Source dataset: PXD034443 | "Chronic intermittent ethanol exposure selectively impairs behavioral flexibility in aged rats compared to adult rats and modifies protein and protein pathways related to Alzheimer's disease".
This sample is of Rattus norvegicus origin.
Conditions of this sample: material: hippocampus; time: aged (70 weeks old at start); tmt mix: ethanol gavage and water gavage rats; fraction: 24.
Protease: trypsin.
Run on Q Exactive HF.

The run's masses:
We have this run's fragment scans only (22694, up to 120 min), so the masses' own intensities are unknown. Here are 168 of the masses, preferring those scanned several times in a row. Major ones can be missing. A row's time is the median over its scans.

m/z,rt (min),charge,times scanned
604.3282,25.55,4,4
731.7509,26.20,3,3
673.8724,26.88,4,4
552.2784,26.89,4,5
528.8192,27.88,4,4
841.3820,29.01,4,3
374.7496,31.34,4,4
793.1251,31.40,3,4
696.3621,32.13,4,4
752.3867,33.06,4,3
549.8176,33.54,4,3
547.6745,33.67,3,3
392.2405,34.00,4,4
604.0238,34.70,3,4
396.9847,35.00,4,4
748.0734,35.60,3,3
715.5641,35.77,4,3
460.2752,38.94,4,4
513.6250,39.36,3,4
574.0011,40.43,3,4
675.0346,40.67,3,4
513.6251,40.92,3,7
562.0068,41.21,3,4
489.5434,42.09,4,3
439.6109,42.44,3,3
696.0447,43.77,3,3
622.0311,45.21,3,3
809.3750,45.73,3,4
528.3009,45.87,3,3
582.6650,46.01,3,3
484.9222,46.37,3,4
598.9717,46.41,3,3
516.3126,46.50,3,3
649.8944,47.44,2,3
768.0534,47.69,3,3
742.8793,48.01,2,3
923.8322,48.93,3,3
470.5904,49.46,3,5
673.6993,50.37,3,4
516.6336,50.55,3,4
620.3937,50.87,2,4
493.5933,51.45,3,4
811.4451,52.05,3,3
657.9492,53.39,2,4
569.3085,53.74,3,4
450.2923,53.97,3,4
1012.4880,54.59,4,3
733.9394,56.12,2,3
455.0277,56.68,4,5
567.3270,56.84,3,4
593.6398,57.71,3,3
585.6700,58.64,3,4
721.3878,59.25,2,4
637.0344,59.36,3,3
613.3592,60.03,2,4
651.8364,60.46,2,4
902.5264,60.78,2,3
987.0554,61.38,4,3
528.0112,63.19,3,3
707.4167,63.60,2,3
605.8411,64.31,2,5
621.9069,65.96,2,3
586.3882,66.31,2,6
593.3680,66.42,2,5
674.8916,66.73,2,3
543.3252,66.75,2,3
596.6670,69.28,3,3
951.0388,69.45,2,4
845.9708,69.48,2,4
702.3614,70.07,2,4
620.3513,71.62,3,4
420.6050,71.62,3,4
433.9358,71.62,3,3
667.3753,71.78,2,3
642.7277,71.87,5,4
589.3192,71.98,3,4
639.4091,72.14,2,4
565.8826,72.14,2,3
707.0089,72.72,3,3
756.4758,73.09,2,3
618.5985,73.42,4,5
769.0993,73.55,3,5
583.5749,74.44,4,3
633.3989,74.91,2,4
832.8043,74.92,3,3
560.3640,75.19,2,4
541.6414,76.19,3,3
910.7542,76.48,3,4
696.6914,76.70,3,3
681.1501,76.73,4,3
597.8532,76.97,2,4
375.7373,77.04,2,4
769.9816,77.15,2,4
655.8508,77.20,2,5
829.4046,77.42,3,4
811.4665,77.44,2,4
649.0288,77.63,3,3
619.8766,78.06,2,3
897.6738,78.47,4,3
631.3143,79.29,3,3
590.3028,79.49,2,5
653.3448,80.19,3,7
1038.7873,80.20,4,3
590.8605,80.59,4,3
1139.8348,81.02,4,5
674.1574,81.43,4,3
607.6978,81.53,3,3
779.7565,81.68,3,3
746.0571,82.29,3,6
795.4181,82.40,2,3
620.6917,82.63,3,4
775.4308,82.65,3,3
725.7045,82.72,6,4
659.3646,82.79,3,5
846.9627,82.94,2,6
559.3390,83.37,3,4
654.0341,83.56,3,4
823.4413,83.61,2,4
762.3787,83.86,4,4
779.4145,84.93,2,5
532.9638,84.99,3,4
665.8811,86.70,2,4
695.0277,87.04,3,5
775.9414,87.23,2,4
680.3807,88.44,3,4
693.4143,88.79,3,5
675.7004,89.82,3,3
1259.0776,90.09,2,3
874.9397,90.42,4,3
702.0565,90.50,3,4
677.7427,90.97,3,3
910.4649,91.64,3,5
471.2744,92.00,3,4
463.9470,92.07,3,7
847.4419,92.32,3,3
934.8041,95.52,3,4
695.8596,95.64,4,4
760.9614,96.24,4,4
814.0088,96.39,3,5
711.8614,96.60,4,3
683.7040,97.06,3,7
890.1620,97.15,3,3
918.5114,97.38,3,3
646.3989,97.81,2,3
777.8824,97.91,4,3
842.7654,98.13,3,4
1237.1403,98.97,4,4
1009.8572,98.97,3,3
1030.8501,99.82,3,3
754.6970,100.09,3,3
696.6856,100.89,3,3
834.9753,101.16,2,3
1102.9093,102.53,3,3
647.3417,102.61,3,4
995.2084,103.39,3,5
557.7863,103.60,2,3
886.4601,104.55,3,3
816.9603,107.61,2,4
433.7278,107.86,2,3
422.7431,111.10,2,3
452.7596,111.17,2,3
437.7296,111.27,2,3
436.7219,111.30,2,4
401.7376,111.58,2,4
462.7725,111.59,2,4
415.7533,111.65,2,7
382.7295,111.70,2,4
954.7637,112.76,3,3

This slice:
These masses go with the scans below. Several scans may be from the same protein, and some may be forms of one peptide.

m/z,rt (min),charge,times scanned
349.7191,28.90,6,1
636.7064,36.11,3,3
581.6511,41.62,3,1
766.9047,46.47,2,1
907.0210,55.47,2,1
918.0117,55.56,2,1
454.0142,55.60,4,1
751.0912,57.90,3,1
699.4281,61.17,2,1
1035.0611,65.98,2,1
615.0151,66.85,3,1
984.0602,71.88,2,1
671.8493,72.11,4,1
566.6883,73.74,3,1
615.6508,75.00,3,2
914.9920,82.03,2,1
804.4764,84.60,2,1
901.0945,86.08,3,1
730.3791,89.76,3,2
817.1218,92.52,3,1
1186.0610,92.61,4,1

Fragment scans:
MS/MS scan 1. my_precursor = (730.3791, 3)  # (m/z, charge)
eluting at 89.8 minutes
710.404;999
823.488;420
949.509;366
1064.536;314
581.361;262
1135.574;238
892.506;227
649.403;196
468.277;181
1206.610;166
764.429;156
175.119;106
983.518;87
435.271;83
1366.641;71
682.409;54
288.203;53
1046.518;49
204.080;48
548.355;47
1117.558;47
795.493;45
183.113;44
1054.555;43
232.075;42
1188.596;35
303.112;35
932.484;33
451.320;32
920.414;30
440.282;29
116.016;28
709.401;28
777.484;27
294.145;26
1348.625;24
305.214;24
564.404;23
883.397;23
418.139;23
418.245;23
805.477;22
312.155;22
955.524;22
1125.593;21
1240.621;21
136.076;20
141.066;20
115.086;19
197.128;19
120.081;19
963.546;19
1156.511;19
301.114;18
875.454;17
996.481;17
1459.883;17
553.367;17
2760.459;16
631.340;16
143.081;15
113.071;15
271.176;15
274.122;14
ID: (+304.21)-YLEIC(+57.02)AADGQDTLFLR - 99%
Protein: Alpha-1-syntrophin (Snta1, A0A8J8Y1B9)
Peak assignments:
| m/z | ion |
|---|---|
| 115.086 | int(AA-CO) |
| 120.081 | immonium F |
| 136.076 | immonium Y |
| 143.081 | int(AA) |
| 175.119 | y(1)+ |
| 204.080 | int(C(+57.02)A-CO) |
| 232.075 | int(C(+57.02)A) |
| 271.176 | y(2)-NH3+ |
| 274.122 | int(IC(+57.02)) |
| 288.203 | y(2)+ |
| 301.114 | int(DGQ) |
| 303.112 | int(C(+57.02)AA) |
| 305.214 | whole tag |
| 418.139 | int(C(+57.02)AAD) |
| 418.245 | y(3)-NH3+ |
| 435.271 | y(3)+ |
| 440.282 | a(1)+ |
| 468.277 | b(1)+ |
| 548.355 | y(4)+ |
| 553.367 | a(2)+ |
| 581.361 | b(2)+ |
| 649.403 | y(5)+ |
| 682.409 | a(3)+ |
| 710.404 | b(3)+ |
| 764.429 | y(6)+ |
| 795.493 | a(4)+ |
| 805.477 | b(4)-H2O+ |
| 823.488 | b(4)+ |
| 875.454 | y(7)-NH3+ |
| 932.484 | y(8)-NH3+ |
| 949.509 | y(8)+ |
| 955.524 | a(5)+ |
| 983.518 | b(5)+ |
| 1046.518 | y(9)-H2O+ |
| 1054.555 | b(6)+ |
| 1064.536 | y(9)+ |
| 1117.558 | y(10)-H2O+ |
| 1125.593 | b(7)+ |
| 1135.574 | y(10)+ |
| 1188.596 | y(11)-H2O+ |
| 1206.610 | y(11)+ |
| 1240.621 | b(8)+ |
| 1348.625 | y(12)-H2O+ |
| 1366.641 | y(12)+ |
Probable co-eluting peptide: (+304.21)-YYC(+57.02)ELC(+57.02)LDDMLYAR [z=3] - b(2)+ 631.340, y(7)+ 883.397, b(4)+ 920.414, y(8)+ 996.481, y(9)+ 1156.511

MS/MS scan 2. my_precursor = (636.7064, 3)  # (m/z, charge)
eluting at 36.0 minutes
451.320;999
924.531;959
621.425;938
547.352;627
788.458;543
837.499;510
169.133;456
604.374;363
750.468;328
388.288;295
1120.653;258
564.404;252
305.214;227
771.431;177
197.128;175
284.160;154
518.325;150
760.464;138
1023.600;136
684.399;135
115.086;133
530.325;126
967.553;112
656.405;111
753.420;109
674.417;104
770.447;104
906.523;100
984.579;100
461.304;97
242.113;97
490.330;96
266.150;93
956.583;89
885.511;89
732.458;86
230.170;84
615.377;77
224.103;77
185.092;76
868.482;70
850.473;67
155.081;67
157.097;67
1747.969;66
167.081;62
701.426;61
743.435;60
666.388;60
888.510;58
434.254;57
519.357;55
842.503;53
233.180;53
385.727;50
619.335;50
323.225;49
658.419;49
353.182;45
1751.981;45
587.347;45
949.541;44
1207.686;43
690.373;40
ID: NK(+304.21)GPSPVSSEGIK(+304.21) - 99%
Protein: Solute carrier family 12 member 5 (Slc12a5, Q63633)
Peak assignments:
| m/z | ion |
|---|---|
| 155.081 | int(GP) |
| 157.097 | int(PS-CO) |
| 167.081 | int(PS-H2O) |
| 169.133 | int(PV-CO) |
| 185.092 | int(PS) |
| 197.128 | int(PV) |
| 224.103 | int(GPS-H2O) |
| 242.113 | int(GPS) |
| 266.150 | int(SPV-H2O) |
| 284.160 | int(SPV) |
| 305.214 | whole tag |
| 385.727 | b(5)-H2O++ |
| 434.254 | b(6)-H2O++ |
| 451.320 | y(1)+ |
| 490.330 | int(K(+304.21)G) |
| 519.357 | a(2)+ |
| 530.325 | b(2)-NH3+ |
| 547.352 | b(2)+ |
| 564.404 | y(2)+ |
| 587.347 | b(3)-NH3+ |
| 604.374 | b(3)+ |
| 621.425 | y(3)+ |
| 674.417 | int(K(+304.21)GPS) |
| 684.399 | b(4)-NH3+ |
| 701.426 | b(4)+ |
| 732.458 | y(4)-H2O+ |
| 750.468 | y(4)+ |
| 760.464 | a(5)+ |
| 770.447 | b(5)-H2O+ |
| 771.431 | b(5)-NH3+ |
| 788.458 | b(5)+ |
| 837.499 | y(5)+ |
| 868.482 | b(6)-NH3+ |
| 885.511 | b(6)+ |
| 906.523 | y(6)-H2O+ |
| 924.531 | y(6)+ |
| 956.583 | a(7)+ |
| 967.553 | b(7)-NH3+ |
| 984.579 | b(7)+ |
| 1023.600 | y(7)+ |
| 1120.653 | y(8)+ |
| 1207.686 | y(9)+ |

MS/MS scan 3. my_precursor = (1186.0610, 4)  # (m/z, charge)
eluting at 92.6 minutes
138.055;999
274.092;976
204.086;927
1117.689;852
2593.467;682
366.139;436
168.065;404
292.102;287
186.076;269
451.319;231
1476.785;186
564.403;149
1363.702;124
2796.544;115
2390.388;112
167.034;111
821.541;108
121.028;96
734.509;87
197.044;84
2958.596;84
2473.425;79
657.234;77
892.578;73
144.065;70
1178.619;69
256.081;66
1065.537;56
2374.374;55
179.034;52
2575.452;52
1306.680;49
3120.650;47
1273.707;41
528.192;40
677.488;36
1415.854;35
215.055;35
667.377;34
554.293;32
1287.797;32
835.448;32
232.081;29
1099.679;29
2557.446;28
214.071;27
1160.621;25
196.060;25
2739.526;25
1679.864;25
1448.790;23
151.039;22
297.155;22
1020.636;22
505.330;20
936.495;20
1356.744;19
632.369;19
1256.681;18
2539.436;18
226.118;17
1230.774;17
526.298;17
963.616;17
ID: (+304.21)-NN(+2350.83)VTEIQGIPGAASGLIK(+304.21) - 90%
Protein: Solute carrier family 12 member 5 (Slc12a5, Q63633)
Peak assignments:
| m/z | ion |
|---|---|
| 138.055 | HexNAc fragment |
| 144.065 | HexNAc fragment |
| 168.065 | HexNAc-2H2O |
| 186.076 | HexNAc-H2O |
| 204.086 | HexNAc |
| 226.118 | int(PGA) |
| 274.092 | NeuAc-H2O |
| 292.102 | NeuAc |
| 297.155 | int(PGAA) |
| 366.139 | HexHexNAc |
| 451.319 | y(1)+ |
| 528.192 | Hex2HexNAc |
| 564.403 | y(2)+ |
| 632.369 | b(3)+ |
| 657.234 | HexHexNAcNeuAc |
| 677.488 | y(3)+ |
| 734.509 | y(4)+ |
| 821.541 | y(5)+ |
| 892.578 | y(6)+ |
| 963.616 | y(7)+ |
| 1020.636 | y(8)+ |
| 1099.679 | y(9)-H2O+ |
| 1117.689 | y(9)+ |
| 1160.621 | b(8)+ |
| 1230.774 | y(10)+ |
| 1256.681 | b(9)-NH3+ |
| 1273.707 | b(9)+ |
| 1287.797 | y(11)+ |
| 1415.854 | y(12)+ |
| 2390.388 | Y0+ |
| 2593.467 | Y1+ |
| 2739.526 | Y1+Fuc+ |
| 2796.544 | Y2+ |
| 2958.596 | Y3+ |
| 3120.650 | Y4+ |

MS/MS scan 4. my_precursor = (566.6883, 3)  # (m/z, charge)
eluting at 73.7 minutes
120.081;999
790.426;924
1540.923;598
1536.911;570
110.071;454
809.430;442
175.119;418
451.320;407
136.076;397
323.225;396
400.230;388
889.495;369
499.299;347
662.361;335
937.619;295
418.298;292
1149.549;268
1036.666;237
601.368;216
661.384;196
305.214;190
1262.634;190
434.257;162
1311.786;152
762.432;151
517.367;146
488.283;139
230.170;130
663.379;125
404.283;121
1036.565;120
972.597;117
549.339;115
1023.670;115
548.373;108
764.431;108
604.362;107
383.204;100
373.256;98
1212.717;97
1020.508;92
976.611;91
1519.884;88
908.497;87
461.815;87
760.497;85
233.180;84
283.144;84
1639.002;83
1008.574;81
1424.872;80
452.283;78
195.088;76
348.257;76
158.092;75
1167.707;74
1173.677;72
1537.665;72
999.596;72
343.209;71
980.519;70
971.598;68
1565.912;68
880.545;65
ID: (+304.21)-NWRPQLLVLVR - 90%
Protein: Solute carrier family 12 member 5 (Slc12a5, Q63633)
Peak assignments:
| m/z | ion |
|---|---|
| 158.092 | y(1)-NH3+ |
| 175.119 | y(1)+ |
| 305.214 | whole tag |
| 937.619 | y(8)+ |
| 1212.717 | b(7)+ |
| 1311.786 | b(8)+ |
| 1424.872 | b(9)+ |

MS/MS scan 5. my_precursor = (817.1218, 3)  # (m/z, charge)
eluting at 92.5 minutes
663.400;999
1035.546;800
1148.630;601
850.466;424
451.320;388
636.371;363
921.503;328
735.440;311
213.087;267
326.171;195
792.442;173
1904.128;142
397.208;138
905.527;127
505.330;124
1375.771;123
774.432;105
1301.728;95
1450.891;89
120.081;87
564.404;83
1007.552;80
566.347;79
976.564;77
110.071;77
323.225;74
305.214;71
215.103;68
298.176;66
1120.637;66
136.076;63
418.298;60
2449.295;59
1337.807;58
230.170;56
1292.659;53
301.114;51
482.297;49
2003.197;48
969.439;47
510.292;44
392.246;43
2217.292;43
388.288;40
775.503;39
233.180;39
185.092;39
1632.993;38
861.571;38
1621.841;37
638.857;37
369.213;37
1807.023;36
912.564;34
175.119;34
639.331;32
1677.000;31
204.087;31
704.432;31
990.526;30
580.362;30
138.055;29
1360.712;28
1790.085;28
ID: (+304.21)-SLMVDANIPDIALEPDK(+304.21) - 99%
Protein: Phosphatidylinositol 3-kinase catalytic subunit type 3 (Pik3c3, O88763)
Peak assignments:
| m/z | ion |
|---|---|
| 185.092 | int(PD-CO) |
| 213.087 | int(PD) |
| 215.103 | int(VD) |
| 301.114 | int(DAN) |
| 305.214 | whole tag |
| 326.171 | int(IPD) |
| 392.246 | b(1)+ |
| 397.208 | int(PDIA) |
| 451.320 | y(1)+ |
| 505.330 | b(2)+ |
| 510.292 | int(PDIAL) |
| 566.347 | y(2)+ |
| 636.371 | b(3)+ |
| 639.331 | int(PDIALE) |
| 663.400 | y(3)+ |
| 735.440 | b(4)+ |
| 774.432 | y(4)-H2O+ |
| 792.442 | y(4)+ |
| 850.466 | b(5)+ |
| 905.527 | y(5)+ |
| 921.503 | b(6)+ |
| 976.564 | y(6)+ |
| 1007.552 | a(7)+ |
| 1035.546 | b(7)+ |
| 1120.637 | a(8)+ |
| 1148.630 | b(8)+ |
| 1301.728 | y(9)+ |
| 1360.712 | b(10)+ |

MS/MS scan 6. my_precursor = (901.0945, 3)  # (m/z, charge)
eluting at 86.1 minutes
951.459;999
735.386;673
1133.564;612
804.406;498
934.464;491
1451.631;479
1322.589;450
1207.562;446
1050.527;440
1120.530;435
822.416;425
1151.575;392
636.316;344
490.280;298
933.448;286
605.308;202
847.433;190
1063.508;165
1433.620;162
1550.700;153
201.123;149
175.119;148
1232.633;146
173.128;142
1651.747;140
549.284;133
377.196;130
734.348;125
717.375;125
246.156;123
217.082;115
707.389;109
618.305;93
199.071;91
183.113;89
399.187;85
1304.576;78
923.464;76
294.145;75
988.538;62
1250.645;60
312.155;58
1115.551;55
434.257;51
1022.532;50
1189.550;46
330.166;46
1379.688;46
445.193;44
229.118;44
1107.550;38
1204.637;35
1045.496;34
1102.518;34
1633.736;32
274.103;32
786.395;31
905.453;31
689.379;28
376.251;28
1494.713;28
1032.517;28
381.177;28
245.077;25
ID: (+304.21)-EDSVSEVTVEDSGESLEDLMAR - 99%
Protein: Ubiquitin-like modifier-activating enzyme 5 (Uba5, Q5M7A4)
Peak assignments:
| m/z | ion |
|---|---|
| 173.128 | int(VT-CO) |
| 175.119 | y(1)+ |
| 183.113 | int(VT-H2O) |
| 199.071 | int(SE-H2O) |
| 201.123 | int(VT) |
| 217.082 | int(SE) |
| 229.118 | int(EV) |
| 245.077 | int(ED) |
| 246.156 | y(2)+ |
| 274.103 | int(SGE) |
| 312.155 | int(EVT-H2O) |
| 330.166 | int(EVT) |
| 377.196 | y(3)+ |
| 434.257 | b(1)+ |
| 445.193 | int(TVED) |
| 490.280 | y(4)+ |
| 549.284 | b(2)+ |
| 605.308 | y(5)+ |
| 618.305 | b(3)-H2O+ |
| 636.316 | b(3)+ |
| 707.389 | a(4)+ |
| 717.375 | b(4)-H2O+ |
| 734.348 | y(6)+ |
| 735.386 | b(4)+ |
| 804.406 | b(5)-H2O+ |
| 822.416 | b(5)+ |
| 847.433 | y(7)+ |
| 923.464 | a(6)+ |
| 933.448 | b(6)-H2O+ |
| 934.464 | y(8)+ |
| 951.459 | b(6)+ |
| 1022.532 | a(7)+ |
| 1032.517 | b(7)-H2O+ |
| 1045.496 | y(9)-H2O+ |
| 1050.527 | b(7)+ |
| 1063.508 | y(9)+ |
| 1102.518 | y(10)-H2O+ |
| 1120.530 | y(10)+ |
| 1133.564 | b(8)-H2O+ |
| 1151.575 | b(8)+ |
| 1189.550 | y(11)-H2O+ |
| 1207.562 | y(11)+ |
| 1232.633 | b(9)-H2O+ |
| 1250.645 | b(9)+ |
| 1304.576 | y(12)-H2O+ |
| 1322.589 | y(12)+ |
| 1379.688 | b(10)+ |
| 1433.620 | y(13)-H2O+ |
| 1451.631 | y(13)+ |
| 1494.713 | b(11)+ |
| 1550.700 | y(14)+ |
| 1633.736 | y(15)-H2O+ |
| 1651.747 | y(15)+ |

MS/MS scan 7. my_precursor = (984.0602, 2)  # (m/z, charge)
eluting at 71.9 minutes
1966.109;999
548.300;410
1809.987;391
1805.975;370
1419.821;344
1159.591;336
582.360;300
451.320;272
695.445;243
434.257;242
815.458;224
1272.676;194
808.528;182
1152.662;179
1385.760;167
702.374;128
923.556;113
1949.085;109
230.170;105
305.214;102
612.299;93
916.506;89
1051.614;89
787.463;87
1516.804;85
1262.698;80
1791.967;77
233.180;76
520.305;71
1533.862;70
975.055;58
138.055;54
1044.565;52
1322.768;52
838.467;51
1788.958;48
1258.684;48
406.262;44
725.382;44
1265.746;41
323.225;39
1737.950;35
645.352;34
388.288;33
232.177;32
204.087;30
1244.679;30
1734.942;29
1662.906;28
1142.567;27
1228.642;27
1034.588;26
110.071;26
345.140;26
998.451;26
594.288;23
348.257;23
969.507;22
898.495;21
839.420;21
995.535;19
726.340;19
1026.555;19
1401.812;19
ID: (+304.21)-ENPGLTQDIIMK(+304.21) - 99%
Protein: Programmed cell death protein 10 (Pdcd10, Q6NX65)
Peak assignments:
| m/z | ion |
|---|---|
| 305.214 | whole tag |
| 345.140 | int(TQD) |
| 406.262 | a(1)+ |
| 434.257 | b(1)+ |
| 451.320 | y(1)+ |
| 520.305 | a(2)+ |
| 548.300 | b(2)+ |
| 582.360 | y(2)+ |
| 612.299 | int(PGLTQD) |
| 645.352 | b(3)+ |
| 695.445 | y(3)+ |
| 702.374 | b(4)+ |
| 787.463 | a(5)+ |
| 808.528 | y(4)+ |
| 815.458 | b(5)+ |
| 898.495 | b(6)-H2O+ |
| 916.506 | b(6)+ |
| 923.556 | y(5)+ |
| 975.055 | parent-H2O++ |
| 1026.555 | b(7)-H2O+ |
| 1034.588 | y(6)-NH3+ |
| 1044.565 | b(7)+ |
| 1051.614 | y(6)+ |
| 1142.567 | b(8)-NH3+ |
| 1152.662 | y(7)+ |
| 1159.591 | b(8)+ |
| 1244.679 | a(9)+ |
| 1265.746 | y(8)+ |
| 1272.676 | b(9)+ |
| 1322.768 | y(9)+ |
| 1385.760 | b(10)+ |
| 1401.812 | y(10)-H2O+ |
| 1419.821 | y(10)+ |
| 1516.804 | b(11)+ |
| 1533.862 | y(11)+ |

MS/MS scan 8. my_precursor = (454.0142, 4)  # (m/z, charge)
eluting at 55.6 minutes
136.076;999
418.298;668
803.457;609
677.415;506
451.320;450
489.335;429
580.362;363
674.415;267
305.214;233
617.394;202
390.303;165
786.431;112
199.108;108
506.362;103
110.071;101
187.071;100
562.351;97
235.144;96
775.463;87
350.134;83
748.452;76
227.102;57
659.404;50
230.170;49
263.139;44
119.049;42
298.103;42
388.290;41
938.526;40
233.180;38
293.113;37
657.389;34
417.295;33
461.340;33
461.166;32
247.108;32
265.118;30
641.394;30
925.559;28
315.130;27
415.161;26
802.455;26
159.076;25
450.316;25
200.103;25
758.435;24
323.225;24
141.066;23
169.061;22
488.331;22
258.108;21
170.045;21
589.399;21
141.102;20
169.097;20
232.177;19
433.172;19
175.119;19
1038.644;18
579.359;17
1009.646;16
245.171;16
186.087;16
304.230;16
ID: (+304.21)-LAQGEYVAPEK(+304.21) - 99%
Protein: Long-chain-fatty-acid--CoA ligase 6 (Acsl6, P33124)
Peak assignments:
| m/z | ion |
|---|---|
| 136.076 | immonium Y |
| 141.102 | int(AP-CO) |
| 159.076 | int(GE-CO) |
| 169.061 | int(GE-H2O) |
| 169.097 | int(AP) |
| 186.087 | int(QG) |
| 187.071 | int(GE) |
| 199.108 | int(PE-CO) |
| 200.103 | int(AQ) |
| 227.102 | int(PE) |
| 235.144 | int(YV-CO) |
| 263.139 | int(YV) |
| 265.118 | int(EY-CO) |
| 293.113 | int(EY) |
| 305.214 | whole tag |
| 315.130 | int(QGE) |
| 350.134 | int(GEY) |
| 390.303 | a(1)+ |
| 418.298 | b(1)+ |
| 451.320 | y(1)+ |
| 461.340 | a(2)+ |
| 489.335 | b(2)+ |
| 562.351 | y(2)-H2O+ |
| 580.362 | y(2)+ |
| 589.399 | a(3)+ |
| 617.394 | b(3)+ |
| 657.389 | b(4)-NH3+ |
| 659.404 | y(3)-H2O+ |
| 674.415 | b(4)+ |
| 677.415 | y(3)+ |
| 748.452 | y(4)+ |
| 775.463 | a(5)+ |
| 786.431 | b(5)-NH3+ |
| 803.457 | b(5)+ |

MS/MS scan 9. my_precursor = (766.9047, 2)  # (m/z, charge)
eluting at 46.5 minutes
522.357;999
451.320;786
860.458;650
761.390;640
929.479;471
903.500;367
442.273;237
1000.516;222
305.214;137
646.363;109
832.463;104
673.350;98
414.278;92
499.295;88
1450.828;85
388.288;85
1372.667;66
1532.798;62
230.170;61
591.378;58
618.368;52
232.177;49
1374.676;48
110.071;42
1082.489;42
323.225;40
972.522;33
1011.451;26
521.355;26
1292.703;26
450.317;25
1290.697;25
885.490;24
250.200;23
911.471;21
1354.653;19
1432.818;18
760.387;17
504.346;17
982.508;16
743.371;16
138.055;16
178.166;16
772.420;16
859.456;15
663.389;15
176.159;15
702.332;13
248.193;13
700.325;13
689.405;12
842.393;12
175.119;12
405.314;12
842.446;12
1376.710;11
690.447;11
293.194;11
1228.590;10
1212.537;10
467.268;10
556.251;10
ID: (+304.21)-HGFDVC(+47.98)AK(+304.21) - 90%
Protein: Solute carrier family 12 member 5 (Slc12a5, Q63633)
Peak assignments:
| m/z | ion |
|---|---|
| 110.071 | immonium H |
| 305.214 | whole tag |
| 414.278 | a(1)+ |
| 442.273 | b(1)+ |
| 451.320 | y(1)+ |
| 499.295 | b(2)+ |
| 504.346 | y(2)-H2O+ |
| 522.357 | y(2)+ |
| 618.368 | a(3)+ |
| 646.363 | b(3)+ |
| 673.350 | y(3)+ |
| 761.390 | b(4)+ |
| 772.420 | y(4)+ |
| 832.463 | a(5)+ |
| 842.446 | b(5)-H2O+ |
| 860.458 | b(5)+ |
| 1011.451 | b(6)+ |
| 1082.489 | b(7)+ |
| 1532.798 | parent+ |

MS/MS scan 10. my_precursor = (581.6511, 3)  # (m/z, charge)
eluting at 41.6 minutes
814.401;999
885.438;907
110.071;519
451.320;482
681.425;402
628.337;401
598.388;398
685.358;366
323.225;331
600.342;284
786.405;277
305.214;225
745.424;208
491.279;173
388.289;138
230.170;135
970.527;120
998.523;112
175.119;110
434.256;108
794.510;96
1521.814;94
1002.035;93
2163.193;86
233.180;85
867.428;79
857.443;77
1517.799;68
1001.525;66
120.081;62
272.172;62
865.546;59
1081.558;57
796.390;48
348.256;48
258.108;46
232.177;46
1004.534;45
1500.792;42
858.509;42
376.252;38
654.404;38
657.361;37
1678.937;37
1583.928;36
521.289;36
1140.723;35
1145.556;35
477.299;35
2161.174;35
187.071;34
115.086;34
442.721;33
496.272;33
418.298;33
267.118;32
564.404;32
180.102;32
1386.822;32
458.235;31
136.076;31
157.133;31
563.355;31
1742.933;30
ID: (+304.21)-EGHGEAIM(+15.99)FK(+304.21) - 99%
Protein: Protein-arginine deiminase type-2 (Padi2, P20717)
Peak assignments:
| m/z | ion |
|---|---|
| 110.071 | immonium H |
| 120.081 | immonium F |
| 187.071 | int(GE) |
| 258.108 | int(GEA) |
| 305.214 | whole tag |
| 434.256 | b(1)+ |
| 451.320 | y(1)+ |
| 491.279 | b(2)+ |
| 521.289 | y(6)-NH3++ |
| 598.388 | y(2)+ |
| 600.342 | a(3)+ |
| 628.337 | b(3)+ |
| 657.361 | a(4)+ |
| 681.425 | y(3)-CH4SO+ |
| 685.358 | b(4)+ |
| 745.424 | y(3)+ |
| 786.405 | a(5)+ |
| 794.510 | y(4)-CH4SO+ |
| 796.390 | b(5)-H2O+ |
| 814.401 | b(5)+ |
| 857.443 | a(6)+ |
| 858.509 | y(4)+ |
| 865.546 | y(5)-CH4SO+ |
| 867.428 | b(6)-H2O+ |
| 885.438 | b(6)+ |
| 970.527 | a(7)+ |
| 998.523 | b(7)+ |
| 1081.558 | b(8)-CH4SO+ |
| 1145.556 | b(8)+ |
| 1742.933 | parent+ |

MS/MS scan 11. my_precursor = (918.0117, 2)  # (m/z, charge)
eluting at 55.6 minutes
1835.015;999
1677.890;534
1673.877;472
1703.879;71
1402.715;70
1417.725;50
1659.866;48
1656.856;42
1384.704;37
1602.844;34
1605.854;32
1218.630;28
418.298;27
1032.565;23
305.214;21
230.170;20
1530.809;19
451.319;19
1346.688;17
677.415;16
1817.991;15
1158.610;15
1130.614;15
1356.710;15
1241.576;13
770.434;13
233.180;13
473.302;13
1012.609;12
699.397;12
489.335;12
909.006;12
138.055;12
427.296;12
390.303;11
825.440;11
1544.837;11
ID: (+304.21)-LAQGEYVAPEK(+304.21) with a sodium ion in place of a proton (+21.982 Da); the site is not settled - 40% or something unlisted - 60%
Protein: Long-chain-fatty-acid--CoA ligase 6 (Acsl6, P33124), if the peptide is right
Peak assignments:
| m/z | ion |
|---|---|
| 305.214 | whole tag |
| 390.303 | a(1)+ |
| 418.298 | b(1)+ |
| 451.319 | y(1)+ |
| 489.335 | b(2)+ |
| 699.397 | y(3)+ |
| 770.434 | y(4)+ |
| 909.006 | parent-H2O++ |
| 1032.565 | y(6)+ |
| 1218.630 | y(8)+ |
| 1346.688 | y(9)+ |
| 1356.710 | a(10)+ |
| 1384.704 | b(10)+ |
| 1417.725 | y(10)+ |
| 1835.015 | parent+ |

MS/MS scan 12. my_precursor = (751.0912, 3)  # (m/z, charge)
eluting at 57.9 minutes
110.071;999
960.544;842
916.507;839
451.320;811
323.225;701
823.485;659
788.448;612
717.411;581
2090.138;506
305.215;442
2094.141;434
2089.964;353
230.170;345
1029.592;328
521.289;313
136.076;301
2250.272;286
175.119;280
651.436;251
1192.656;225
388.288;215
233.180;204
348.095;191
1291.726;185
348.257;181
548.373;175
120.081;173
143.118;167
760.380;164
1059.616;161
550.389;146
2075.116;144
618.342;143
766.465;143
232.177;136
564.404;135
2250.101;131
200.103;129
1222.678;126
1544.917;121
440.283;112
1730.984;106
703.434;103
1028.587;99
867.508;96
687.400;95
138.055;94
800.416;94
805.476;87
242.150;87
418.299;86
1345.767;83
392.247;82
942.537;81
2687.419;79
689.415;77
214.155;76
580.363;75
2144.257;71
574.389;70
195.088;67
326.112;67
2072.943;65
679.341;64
ID: (+304.21)-SEPVAQIYVHGDSLK(+304.21) - 99%
Protein: Long-chain-fatty-acid--CoA ligase 6 (Acsl6, P33124)
Peak assignments:
| m/z | ion |
|---|---|
| 110.071 | immonium H |
| 136.076 | immonium Y |
| 195.088 | int(HG) |
| 200.103 | int(AQ) |
| 214.155 | int(QI-CO) |
| 242.150 | int(QI) |
| 305.215 | whole tag |
| 392.247 | b(1)+ |
| 451.320 | y(1)+ |
| 521.289 | b(2)+ |
| 564.404 | y(2)+ |
| 618.342 | b(3)+ |
| 651.436 | y(3)+ |
| 689.415 | a(4)+ |
| 717.411 | b(4)+ |
| 766.465 | y(4)+ |
| 788.448 | b(5)+ |
| 805.476 | y(5)-H2O+ |
| 823.485 | y(5)+ |
| 916.507 | b(6)+ |
| 942.537 | y(6)-H2O+ |
| 960.544 | y(6)+ |
| 1029.592 | b(7)+ |
| 1059.616 | y(7)+ |
| 1192.656 | b(8)+ |
| 1222.678 | y(8)+ |
| 1291.726 | b(9)+ |
| 1730.984 | y(13)+ |

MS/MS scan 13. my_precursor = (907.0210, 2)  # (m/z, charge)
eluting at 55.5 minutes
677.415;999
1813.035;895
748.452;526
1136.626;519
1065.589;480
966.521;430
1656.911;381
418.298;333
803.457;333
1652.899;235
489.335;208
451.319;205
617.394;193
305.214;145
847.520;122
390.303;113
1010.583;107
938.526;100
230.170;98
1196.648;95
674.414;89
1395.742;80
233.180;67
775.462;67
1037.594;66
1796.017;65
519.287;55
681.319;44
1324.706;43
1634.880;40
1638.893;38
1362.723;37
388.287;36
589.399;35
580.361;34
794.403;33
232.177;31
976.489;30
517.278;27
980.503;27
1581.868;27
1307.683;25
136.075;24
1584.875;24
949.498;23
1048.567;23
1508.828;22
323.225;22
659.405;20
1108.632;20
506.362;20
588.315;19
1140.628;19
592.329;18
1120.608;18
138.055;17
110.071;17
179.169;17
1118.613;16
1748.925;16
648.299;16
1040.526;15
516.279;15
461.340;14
The same neutral mass as scan 8, in a different charge state and at about the same time. The peaks in common include scan 8's b(2)+, b(3)+, b(4)+, b(5)+, y(1)+, y(2)+, y(3)+ and y(4)+.
ID: (+304.21)-LAQGEYVAPEK(+304.21) - 99%
Protein: Long-chain-fatty-acid--CoA ligase 6 (Acsl6, P33124)
Peak assignments:
| m/z | ion |
|---|---|
| 136.075 | immonium Y |
| 305.214 | whole tag |
| 390.303 | a(1)+ |
| 418.298 | b(1)+ |
| 451.319 | y(1)+ |
| 461.340 | a(2)+ |
| 489.335 | b(2)+ |
| 580.361 | y(2)+ |
| 589.399 | a(3)+ |
| 617.394 | b(3)+ |
| 659.405 | y(3)-H2O+ |
| 674.414 | b(4)+ |
| 677.415 | y(3)+ |
| 748.452 | y(4)+ |
| 775.462 | a(5)+ |
| 803.457 | b(5)+ |
| 847.520 | y(5)+ |
| 938.526 | a(6)+ |
| 949.498 | b(6)-NH3+ |
| 966.521 | b(6)+ |
| 1010.583 | y(6)+ |
| 1037.594 | a(7)+ |
| 1048.567 | b(7)-NH3+ |
| 1065.589 | b(7)+ |
| 1108.632 | a(8)+ |
| 1118.613 | b(8)-H2O+ |
| 1136.626 | b(8)+ |
| 1196.648 | y(8)+ |
| 1307.683 | y(9)-NH3+ |
| 1324.706 | y(9)+ |
| 1362.723 | b(10)+ |
| 1395.742 | y(10)+ |
| 1813.035 | parent+ |

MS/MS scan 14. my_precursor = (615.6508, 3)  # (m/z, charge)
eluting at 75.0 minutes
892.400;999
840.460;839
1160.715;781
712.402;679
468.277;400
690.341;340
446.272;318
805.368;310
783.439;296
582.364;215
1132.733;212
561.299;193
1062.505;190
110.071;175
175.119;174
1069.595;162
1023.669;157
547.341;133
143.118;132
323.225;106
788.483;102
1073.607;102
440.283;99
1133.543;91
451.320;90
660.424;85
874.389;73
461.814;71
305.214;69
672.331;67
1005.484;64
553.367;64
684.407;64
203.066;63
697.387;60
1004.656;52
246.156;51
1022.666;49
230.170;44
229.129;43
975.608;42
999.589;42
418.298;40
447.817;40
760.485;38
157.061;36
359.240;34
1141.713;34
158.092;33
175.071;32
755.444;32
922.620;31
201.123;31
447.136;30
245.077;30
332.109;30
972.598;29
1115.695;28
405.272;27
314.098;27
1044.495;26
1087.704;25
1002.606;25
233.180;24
ID: (+304.21)-YLMAGISDEDSLAR - 99%
Protein: Phosphoinositide phospholipase C (Plch2, A0A8I6GE85)
Peak assignments:
| m/z | ion |
|---|---|
| 158.092 | y(1)-NH3+ |
| 175.071 | int(SD-CO) |
| 175.119 | y(1)+ |
| 201.123 | int(IS) |
| 203.066 | int(SD) |
| 229.129 | y(2)-NH3+ |
| 245.077 | int(DE) |
| 246.156 | y(2)+ |
| 305.214 | whole tag |
| 314.098 | int(SDE-H2O) |
| 332.109 | int(SDE) |
| 359.240 | y(3)+ |
| 440.283 | a(1)+ |
| 446.272 | y(4)+ |
| 447.136 | int(SDED) |
| 468.277 | b(1)+ |
| 553.367 | a(2)+ |
| 561.299 | y(5)+ |
| 672.331 | y(6)-H2O+ |
| 684.407 | a(3)+ |
| 690.341 | y(6)+ |
| 712.402 | b(3)+ |
| 755.444 | a(4)+ |
| 783.439 | b(4)+ |
| 805.368 | y(7)+ |
| 840.460 | b(5)+ |
| 874.389 | y(8)-H2O+ |
| 892.400 | y(8)+ |
| 1005.484 | y(9)+ |
| 1044.495 | y(10)-H2O+ |
| 1062.505 | y(10)+ |
| 1133.543 | y(11)+ |

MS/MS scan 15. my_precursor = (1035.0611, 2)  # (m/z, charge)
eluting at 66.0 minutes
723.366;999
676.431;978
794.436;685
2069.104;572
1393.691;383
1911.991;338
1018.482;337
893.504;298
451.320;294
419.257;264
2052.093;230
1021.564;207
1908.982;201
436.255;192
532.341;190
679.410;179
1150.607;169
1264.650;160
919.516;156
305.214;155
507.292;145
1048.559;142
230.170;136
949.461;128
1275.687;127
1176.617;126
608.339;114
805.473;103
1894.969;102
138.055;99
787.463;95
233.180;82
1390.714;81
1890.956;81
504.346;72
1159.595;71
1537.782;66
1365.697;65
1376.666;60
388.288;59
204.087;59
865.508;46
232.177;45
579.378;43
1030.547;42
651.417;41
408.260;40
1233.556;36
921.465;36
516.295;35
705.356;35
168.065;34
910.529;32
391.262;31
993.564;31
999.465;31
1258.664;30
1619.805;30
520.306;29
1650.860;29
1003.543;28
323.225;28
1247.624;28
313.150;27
ID: (+304.21)-NLFDVQENEPQK(+304.21) - 99%
Protein: Voltage-dependent calcium channel subunit alpha-2/delta-2 (Cacna2d2, Q8CFG6)
Peak assignments:
| m/z | ion |
|---|---|
| 305.214 | whole tag |
| 391.262 | a(1)+ |
| 419.257 | b(1)+ |
| 451.320 | y(1)+ |
| 504.346 | a(2)+ |
| 532.341 | b(2)+ |
| 579.378 | y(2)+ |
| 651.417 | a(3)+ |
| 676.431 | y(3)+ |
| 679.410 | b(3)+ |
| 787.463 | y(4)-H2O+ |
| 794.436 | b(4)+ |
| 805.473 | y(4)+ |
| 865.508 | a(5)+ |
| 893.504 | b(5)+ |
| 919.516 | y(5)+ |
| 993.564 | a(6)+ |
| 1021.564 | b(6)+ |
| 1030.547 | y(6)-H2O+ |
| 1048.559 | y(6)+ |
| 1150.607 | b(7)+ |
| 1159.595 | y(7)-NH3+ |
| 1176.617 | y(7)+ |
| 1247.624 | b(8)-NH3+ |
| 1258.664 | y(8)-NH3+ |
| 1264.650 | b(8)+ |
| 1275.687 | y(8)+ |
| 1365.697 | a(9)+ |
| 1376.666 | b(9)-NH3+ |
| 1390.714 | y(9)+ |
| 1393.691 | b(9)+ |
| 1537.782 | y(10)+ |
| 1650.860 | y(11)+ |
| 2069.104 | parent+ |

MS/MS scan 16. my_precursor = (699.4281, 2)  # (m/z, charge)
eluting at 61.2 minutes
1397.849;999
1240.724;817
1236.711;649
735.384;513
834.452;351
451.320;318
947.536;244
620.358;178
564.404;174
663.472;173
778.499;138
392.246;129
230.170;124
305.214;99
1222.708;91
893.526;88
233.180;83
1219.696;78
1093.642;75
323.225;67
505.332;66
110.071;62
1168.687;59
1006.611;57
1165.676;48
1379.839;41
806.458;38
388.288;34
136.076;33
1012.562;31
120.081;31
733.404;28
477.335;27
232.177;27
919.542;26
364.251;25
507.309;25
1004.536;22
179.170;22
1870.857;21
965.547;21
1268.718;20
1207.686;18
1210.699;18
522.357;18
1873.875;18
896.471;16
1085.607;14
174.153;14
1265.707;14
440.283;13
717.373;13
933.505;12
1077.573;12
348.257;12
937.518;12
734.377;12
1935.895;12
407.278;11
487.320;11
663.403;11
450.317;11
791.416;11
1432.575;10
ID: (+304.21)-SIDDVIK(+304.21) - 99%
Protein: Aldehyde dehydrogenase 1A1 (Aldh1a1, P51647)
Peak assignments:
| m/z | ion |
|---|---|
| 305.214 | whole tag |
| 364.251 | a(1)+ |
| 392.246 | b(1)+ |
| 451.320 | y(1)+ |
| 477.335 | a(2)+ |
| 487.320 | b(2)-H2O+ |
| 505.332 | b(2)+ |
| 564.404 | y(2)+ |
| 620.358 | b(3)+ |
| 663.472 | y(3)+ |
| 717.373 | b(4)-H2O+ |
| 735.384 | b(4)+ |
| 778.499 | y(4)+ |
| 806.458 | a(5)+ |
| 834.452 | b(5)+ |
| 893.526 | y(5)+ |
| 919.542 | a(6)+ |
| 947.536 | b(6)+ |
| 1006.611 | y(6)+ |
| 1397.849 | parent+ |

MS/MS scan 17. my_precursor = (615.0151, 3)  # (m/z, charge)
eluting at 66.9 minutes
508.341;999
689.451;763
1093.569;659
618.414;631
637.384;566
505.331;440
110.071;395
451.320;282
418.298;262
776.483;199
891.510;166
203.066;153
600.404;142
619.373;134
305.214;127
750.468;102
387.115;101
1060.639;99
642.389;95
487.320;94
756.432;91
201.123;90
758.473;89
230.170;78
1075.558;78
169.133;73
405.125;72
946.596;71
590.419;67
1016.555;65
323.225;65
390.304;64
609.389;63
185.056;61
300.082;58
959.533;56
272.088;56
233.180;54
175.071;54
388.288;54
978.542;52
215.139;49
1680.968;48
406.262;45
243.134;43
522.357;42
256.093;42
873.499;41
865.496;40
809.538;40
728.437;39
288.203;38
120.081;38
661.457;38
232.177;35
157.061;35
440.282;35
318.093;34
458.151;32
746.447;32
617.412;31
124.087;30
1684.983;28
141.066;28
ID: (+304.21)-ISLASDSDLEGK(+304.21) - 99%
Protein: Chloride channel protein 2 (Clcn2, P35525)
Peak assignments:
| m/z | ion |
|---|---|
| 175.071 | int(SD-CO) |
| 185.056 | int(SD-H2O) |
| 201.123 | int(SL) |
| 203.066 | int(SD) |
| 215.139 | int(LE-CO) |
| 243.134 | int(LE) |
| 300.082 | int(DSD-H2O) |
| 305.214 | whole tag |
| 318.093 | int(DSD) |
| 390.304 | a(1)+ |
| 405.125 | int(SDSD) |
| 418.298 | b(1)+ |
| 451.320 | y(1)+ |
| 487.320 | b(2)-H2O+ |
| 505.331 | b(2)+ |
| 508.341 | y(2)+ |
| 590.419 | a(3)+ |
| 600.404 | b(3)-H2O+ |
| 618.414 | b(3)+ |
| 619.373 | y(3)-H2O+ |
| 637.384 | y(3)+ |
| 661.457 | a(4)+ |
| 689.451 | b(4)+ |
| 750.468 | y(4)+ |
| 758.473 | b(5)-H2O+ |
| 776.483 | b(5)+ |
| 865.496 | y(5)+ |
| 873.499 | b(6)-H2O+ |
| 891.510 | b(6)+ |
| 978.542 | b(7)+ |
| 1075.558 | b(8)-H2O+ |
| 1093.569 | b(8)+ |

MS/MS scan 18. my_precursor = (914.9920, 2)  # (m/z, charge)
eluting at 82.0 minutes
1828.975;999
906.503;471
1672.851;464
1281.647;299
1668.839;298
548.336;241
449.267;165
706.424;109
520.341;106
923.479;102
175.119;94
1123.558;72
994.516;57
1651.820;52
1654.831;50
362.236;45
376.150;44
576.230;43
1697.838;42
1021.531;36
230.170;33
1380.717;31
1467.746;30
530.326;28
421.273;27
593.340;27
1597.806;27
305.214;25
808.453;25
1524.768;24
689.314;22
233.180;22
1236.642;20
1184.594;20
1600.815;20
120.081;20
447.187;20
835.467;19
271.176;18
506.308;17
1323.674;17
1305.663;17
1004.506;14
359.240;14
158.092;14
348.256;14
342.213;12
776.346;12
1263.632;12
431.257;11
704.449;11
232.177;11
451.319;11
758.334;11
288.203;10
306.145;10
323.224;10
ID: (+304.21)-GSVPYDAELSFALR - 99%
Protein: Alpha-1-syntrophin (Snta1, A0A8J8Y1B9)
Peak assignments:
| m/z | ion |
|---|---|
| 120.081 | immonium F |
| 158.092 | y(1)-NH3+ |
| 175.119 | y(1)+ |
| 271.176 | y(2)-NH3+ |
| 288.203 | y(2)+ |
| 305.214 | whole tag |
| 306.145 | int(SFA) |
| 342.213 | y(3)-NH3+ |
| 359.240 | y(3)+ |
| 362.236 | b(1)+ |
| 376.150 | int(PYD) |
| 421.273 | a(2)+ |
| 431.257 | b(2)-H2O+ |
| 447.187 | int(PYDA) |
| 449.267 | b(2)+ |
| 506.308 | y(4)+ |
| 520.341 | a(3)+ |
| 530.326 | b(3)-H2O+ |
| 548.336 | b(3)+ |
| 576.230 | int(PYDAE) |
| 593.340 | y(5)+ |
| 689.314 | int(PYDAEL) |
| 706.424 | y(6)+ |
| 808.453 | b(5)+ |
| 835.467 | y(7)+ |
| 906.503 | y(8)+ |
| 923.479 | b(6)+ |
| 994.516 | b(7)+ |
| 1004.506 | y(9)-NH3+ |
| 1021.531 | y(9)+ |
| 1123.558 | b(8)+ |
| 1184.594 | y(10)+ |
| 1236.642 | b(9)+ |
| 1263.632 | y(11)-H2O+ |
| 1281.647 | y(11)+ |
| 1305.663 | b(10)-H2O+ |
| 1323.674 | b(10)+ |
| 1380.717 | y(12)+ |
| 1467.746 | y(13)+ |
| 1828.975 | parent+ |

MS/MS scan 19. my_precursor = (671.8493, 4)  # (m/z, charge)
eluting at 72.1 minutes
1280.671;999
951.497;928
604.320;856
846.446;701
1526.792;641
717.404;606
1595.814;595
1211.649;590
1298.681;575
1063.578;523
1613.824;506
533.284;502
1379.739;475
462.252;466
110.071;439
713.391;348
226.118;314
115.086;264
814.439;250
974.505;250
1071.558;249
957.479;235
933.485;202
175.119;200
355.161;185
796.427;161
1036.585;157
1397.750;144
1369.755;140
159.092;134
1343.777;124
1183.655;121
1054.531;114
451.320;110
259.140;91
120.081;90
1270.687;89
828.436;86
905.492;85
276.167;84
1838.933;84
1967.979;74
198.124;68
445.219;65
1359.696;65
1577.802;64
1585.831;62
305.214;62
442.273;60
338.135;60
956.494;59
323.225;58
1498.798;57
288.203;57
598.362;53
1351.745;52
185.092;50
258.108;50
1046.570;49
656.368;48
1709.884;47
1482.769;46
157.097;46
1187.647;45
ID: (+304.21)-HGVDTHLFSVESPQELAAWTR - 99%
Protein: Alpha-1-syntrophin (Snta1, A0A8J8Y1B9)
Peak assignments:
| m/z | ion |
|---|---|
| 110.071 | immonium H |
| 120.081 | immonium F |
| 157.097 | int(GV) |
| 159.092 | immonium W |
| 175.119 | y(1)+ |
| 185.092 | int(SP) |
| 198.124 | int(PQ-CO) |
| 226.118 | int(PQ) |
| 258.108 | int(QE) |
| 259.140 | y(2)-NH3+ |
| 276.167 | y(2)+ |
| 305.214 | whole tag |
| 355.161 | int(PQE) |
| 442.273 | b(1)+ |
| 445.219 | y(3)-NH3+ |
| 533.284 | y(4)+ |
| 598.362 | b(3)+ |
| 604.320 | y(5)+ |
| 713.391 | b(4)+ |
| 717.404 | y(6)+ |
| 796.427 | b(5)-H2O+ |
| 814.439 | b(5)+ |
| 828.436 | y(7)-H2O+ |
| 846.446 | y(7)+ |
| 933.485 | b(6)-H2O+ |
| 951.497 | b(6)+ |
| 956.494 | y(8)-H2O+ |
| 957.479 | y(8)-NH3+ |
| 974.505 | y(8)+ |
| 1046.570 | b(7)-H2O+ |
| 1054.531 | y(9)-NH3+ |
| 1071.558 | y(9)+ |
| 1183.655 | a(8)+ |
| 1211.649 | b(8)+ |
| 1270.687 | a(9)+ |
| 1280.671 | b(9)-H2O+ |
| 1298.681 | b(9)+ |
| 1369.755 | a(10)+ |
| 1379.739 | b(10)-H2O+ |
| 1397.750 | b(10)+ |
| 1498.798 | a(11)+ |
| 1526.792 | b(11)+ |
| 1585.831 | a(12)+ |
| 1595.814 | b(12)-H2O+ |
| 1613.824 | b(12)+ |
| 1838.933 | b(14)+ |
| 1967.979 | b(15)+ |

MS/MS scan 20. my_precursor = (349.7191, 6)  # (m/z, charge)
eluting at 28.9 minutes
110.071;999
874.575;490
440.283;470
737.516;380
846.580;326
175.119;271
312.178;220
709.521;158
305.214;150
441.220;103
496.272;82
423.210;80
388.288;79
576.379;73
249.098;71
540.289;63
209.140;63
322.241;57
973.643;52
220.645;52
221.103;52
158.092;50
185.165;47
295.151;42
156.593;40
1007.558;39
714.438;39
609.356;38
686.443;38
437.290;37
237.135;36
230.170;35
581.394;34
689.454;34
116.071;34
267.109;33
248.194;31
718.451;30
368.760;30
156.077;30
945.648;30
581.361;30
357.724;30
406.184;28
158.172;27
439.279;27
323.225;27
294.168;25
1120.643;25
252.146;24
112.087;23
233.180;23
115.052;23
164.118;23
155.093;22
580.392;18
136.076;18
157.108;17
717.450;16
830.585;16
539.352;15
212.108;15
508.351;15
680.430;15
ID: not identified

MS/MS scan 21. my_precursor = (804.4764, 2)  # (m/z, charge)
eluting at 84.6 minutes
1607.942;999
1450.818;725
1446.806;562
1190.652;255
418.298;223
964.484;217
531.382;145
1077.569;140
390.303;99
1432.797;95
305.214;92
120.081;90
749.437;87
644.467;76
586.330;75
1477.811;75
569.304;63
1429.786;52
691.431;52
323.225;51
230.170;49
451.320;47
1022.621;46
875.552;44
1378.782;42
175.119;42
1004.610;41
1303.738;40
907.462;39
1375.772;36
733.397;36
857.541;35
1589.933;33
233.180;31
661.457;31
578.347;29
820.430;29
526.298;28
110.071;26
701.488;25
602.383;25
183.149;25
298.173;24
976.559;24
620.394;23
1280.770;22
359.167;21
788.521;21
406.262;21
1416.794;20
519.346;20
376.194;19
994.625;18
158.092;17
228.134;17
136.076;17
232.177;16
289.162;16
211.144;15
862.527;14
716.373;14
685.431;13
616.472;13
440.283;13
ID: (+304.21)-ILIGSSFPLSGGR - 99%
Protein: Protein-arginine deiminase type-2 (Padi2, P20717)
Peak assignments:
| m/z | ion |
|---|---|
| 120.081 | immonium F |
| 158.092 | y(1)-NH3+ |
| 175.119 | y(1)+ |
| 289.162 | y(3)+ |
| 298.173 | int(PLS) |
| 305.214 | whole tag |
| 359.167 | y(4)-NH3+ |
| 376.194 | y(4)+ |
| 390.303 | a(1)+ |
| 418.298 | b(1)+ |
| 531.382 | b(2)+ |
| 569.304 | y(6)-NH3+ |
| 586.330 | y(6)+ |
| 616.472 | a(3)+ |
| 644.467 | b(3)+ |
| 701.488 | b(4)+ |
| 716.373 | y(7)-NH3+ |
| 733.397 | y(7)+ |
| 788.521 | b(5)+ |
| 820.430 | y(8)+ |
| 857.541 | b(6)-H2O+ |
| 875.552 | b(6)+ |
| 907.462 | y(9)+ |
| 964.484 | y(10)+ |
| 994.625 | a(7)+ |
| 1004.610 | b(7)-H2O+ |
| 1022.621 | b(7)+ |
| 1077.569 | y(11)+ |
| 1190.652 | y(12)+ |
| 1607.942 | parent+ |

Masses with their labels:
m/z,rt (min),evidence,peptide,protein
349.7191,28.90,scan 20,not assigned,-
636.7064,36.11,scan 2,NK(+304.21)GPSPVSSEGIK(+304.21),Slc12a5
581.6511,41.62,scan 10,(+304.21)-EGHGEAIM(+15.99)FK(+304.21),Padi2
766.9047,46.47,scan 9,(+304.21)-HGFDVC(+47.98)AK(+304.21),Slc12a5
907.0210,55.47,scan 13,(+304.21)-LAQGEYVAPEK(+304.21),Acsl6
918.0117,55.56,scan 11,"(+304.21)-LAQGEYVAPEK(+304.21) plus a sodium ion in place of a proton (+21.982 Da), site not determined (only a guess)","Acsl6, if the peptide is right"
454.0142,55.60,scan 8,(+304.21)-LAQGEYVAPEK(+304.21),Acsl6
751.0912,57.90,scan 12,(+304.21)-SEPVAQIYVHGDSLK(+304.21),Acsl6
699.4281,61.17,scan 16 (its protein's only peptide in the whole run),(+304.21)-SIDDVIK(+304.21),Aldh1a1 (rests on one peptide)
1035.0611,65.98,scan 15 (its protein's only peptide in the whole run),(+304.21)-NLFDVQENEPQK(+304.21),Cacna2d2 (rests on one peptide)
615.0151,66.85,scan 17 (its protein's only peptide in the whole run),(+304.21)-ISLASDSDLEGK(+304.21),Clcn2 (rests on one peptide)
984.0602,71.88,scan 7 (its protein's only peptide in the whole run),(+304.21)-ENPGLTQDIIMK(+304.21),Pdcd10 (rests on one peptide)
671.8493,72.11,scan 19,(+304.21)-HGVDTHLFSVESPQELAAWTR,Snta1
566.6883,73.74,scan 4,(+304.21)-NWRPQLLVLVR,Slc12a5
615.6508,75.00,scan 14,(+304.21)-YLMAGISDEDSLAR,Plch2
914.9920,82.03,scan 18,(+304.21)-GSVPYDAELSFALR,Snta1
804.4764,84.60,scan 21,(+304.21)-ILIGSSFPLSGGR,Padi2
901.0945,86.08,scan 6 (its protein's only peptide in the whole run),(+304.21)-EDSVSEVTVEDSGESLEDLMAR,Uba5 (rests on one peptide)
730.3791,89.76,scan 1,(+304.21)-YLEIC(+57.02)AADGQDTLFLR,Snta1
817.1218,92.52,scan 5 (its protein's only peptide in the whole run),(+304.21)-SLMVDANIPDIALEPDK(+304.21),Pik3c3 (rests on one peptide)
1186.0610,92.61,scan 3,(+304.21)-NN(+2350.83)VTEIQGIPGAASGLIK(+304.21),Slc12a5

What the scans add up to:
- Scans 1, 18 and 19: 3 peptides of Alpha-1-syntrophin (Snta1, A0A8J8Y1B9). These scans cover residues 229-244, 350-363 and 368-388 of its 502 residues.
- Scans 2, 3, 4 and 9: 4 peptides of Solute carrier family 12 member 5 (Slc12a5, Q63633). These scans cover residues 320-327, 361-378, 692-702 and 1041-1053 of its 1139 residues.
- Scans 8, 12 and 13: 2 peptides of Long-chain-fatty-acid--CoA ligase 6 (Acsl6, P33124). These scans cover residues 562-572 and 580-594 of its 697 residues. Scan 11 may belong here too.
- Scans 10 and 21: 2 peptides of Protein-arginine deiminase type-2 (Padi2, P20717). These scans cover residues 429-441 and 507-516 of its 665 residues.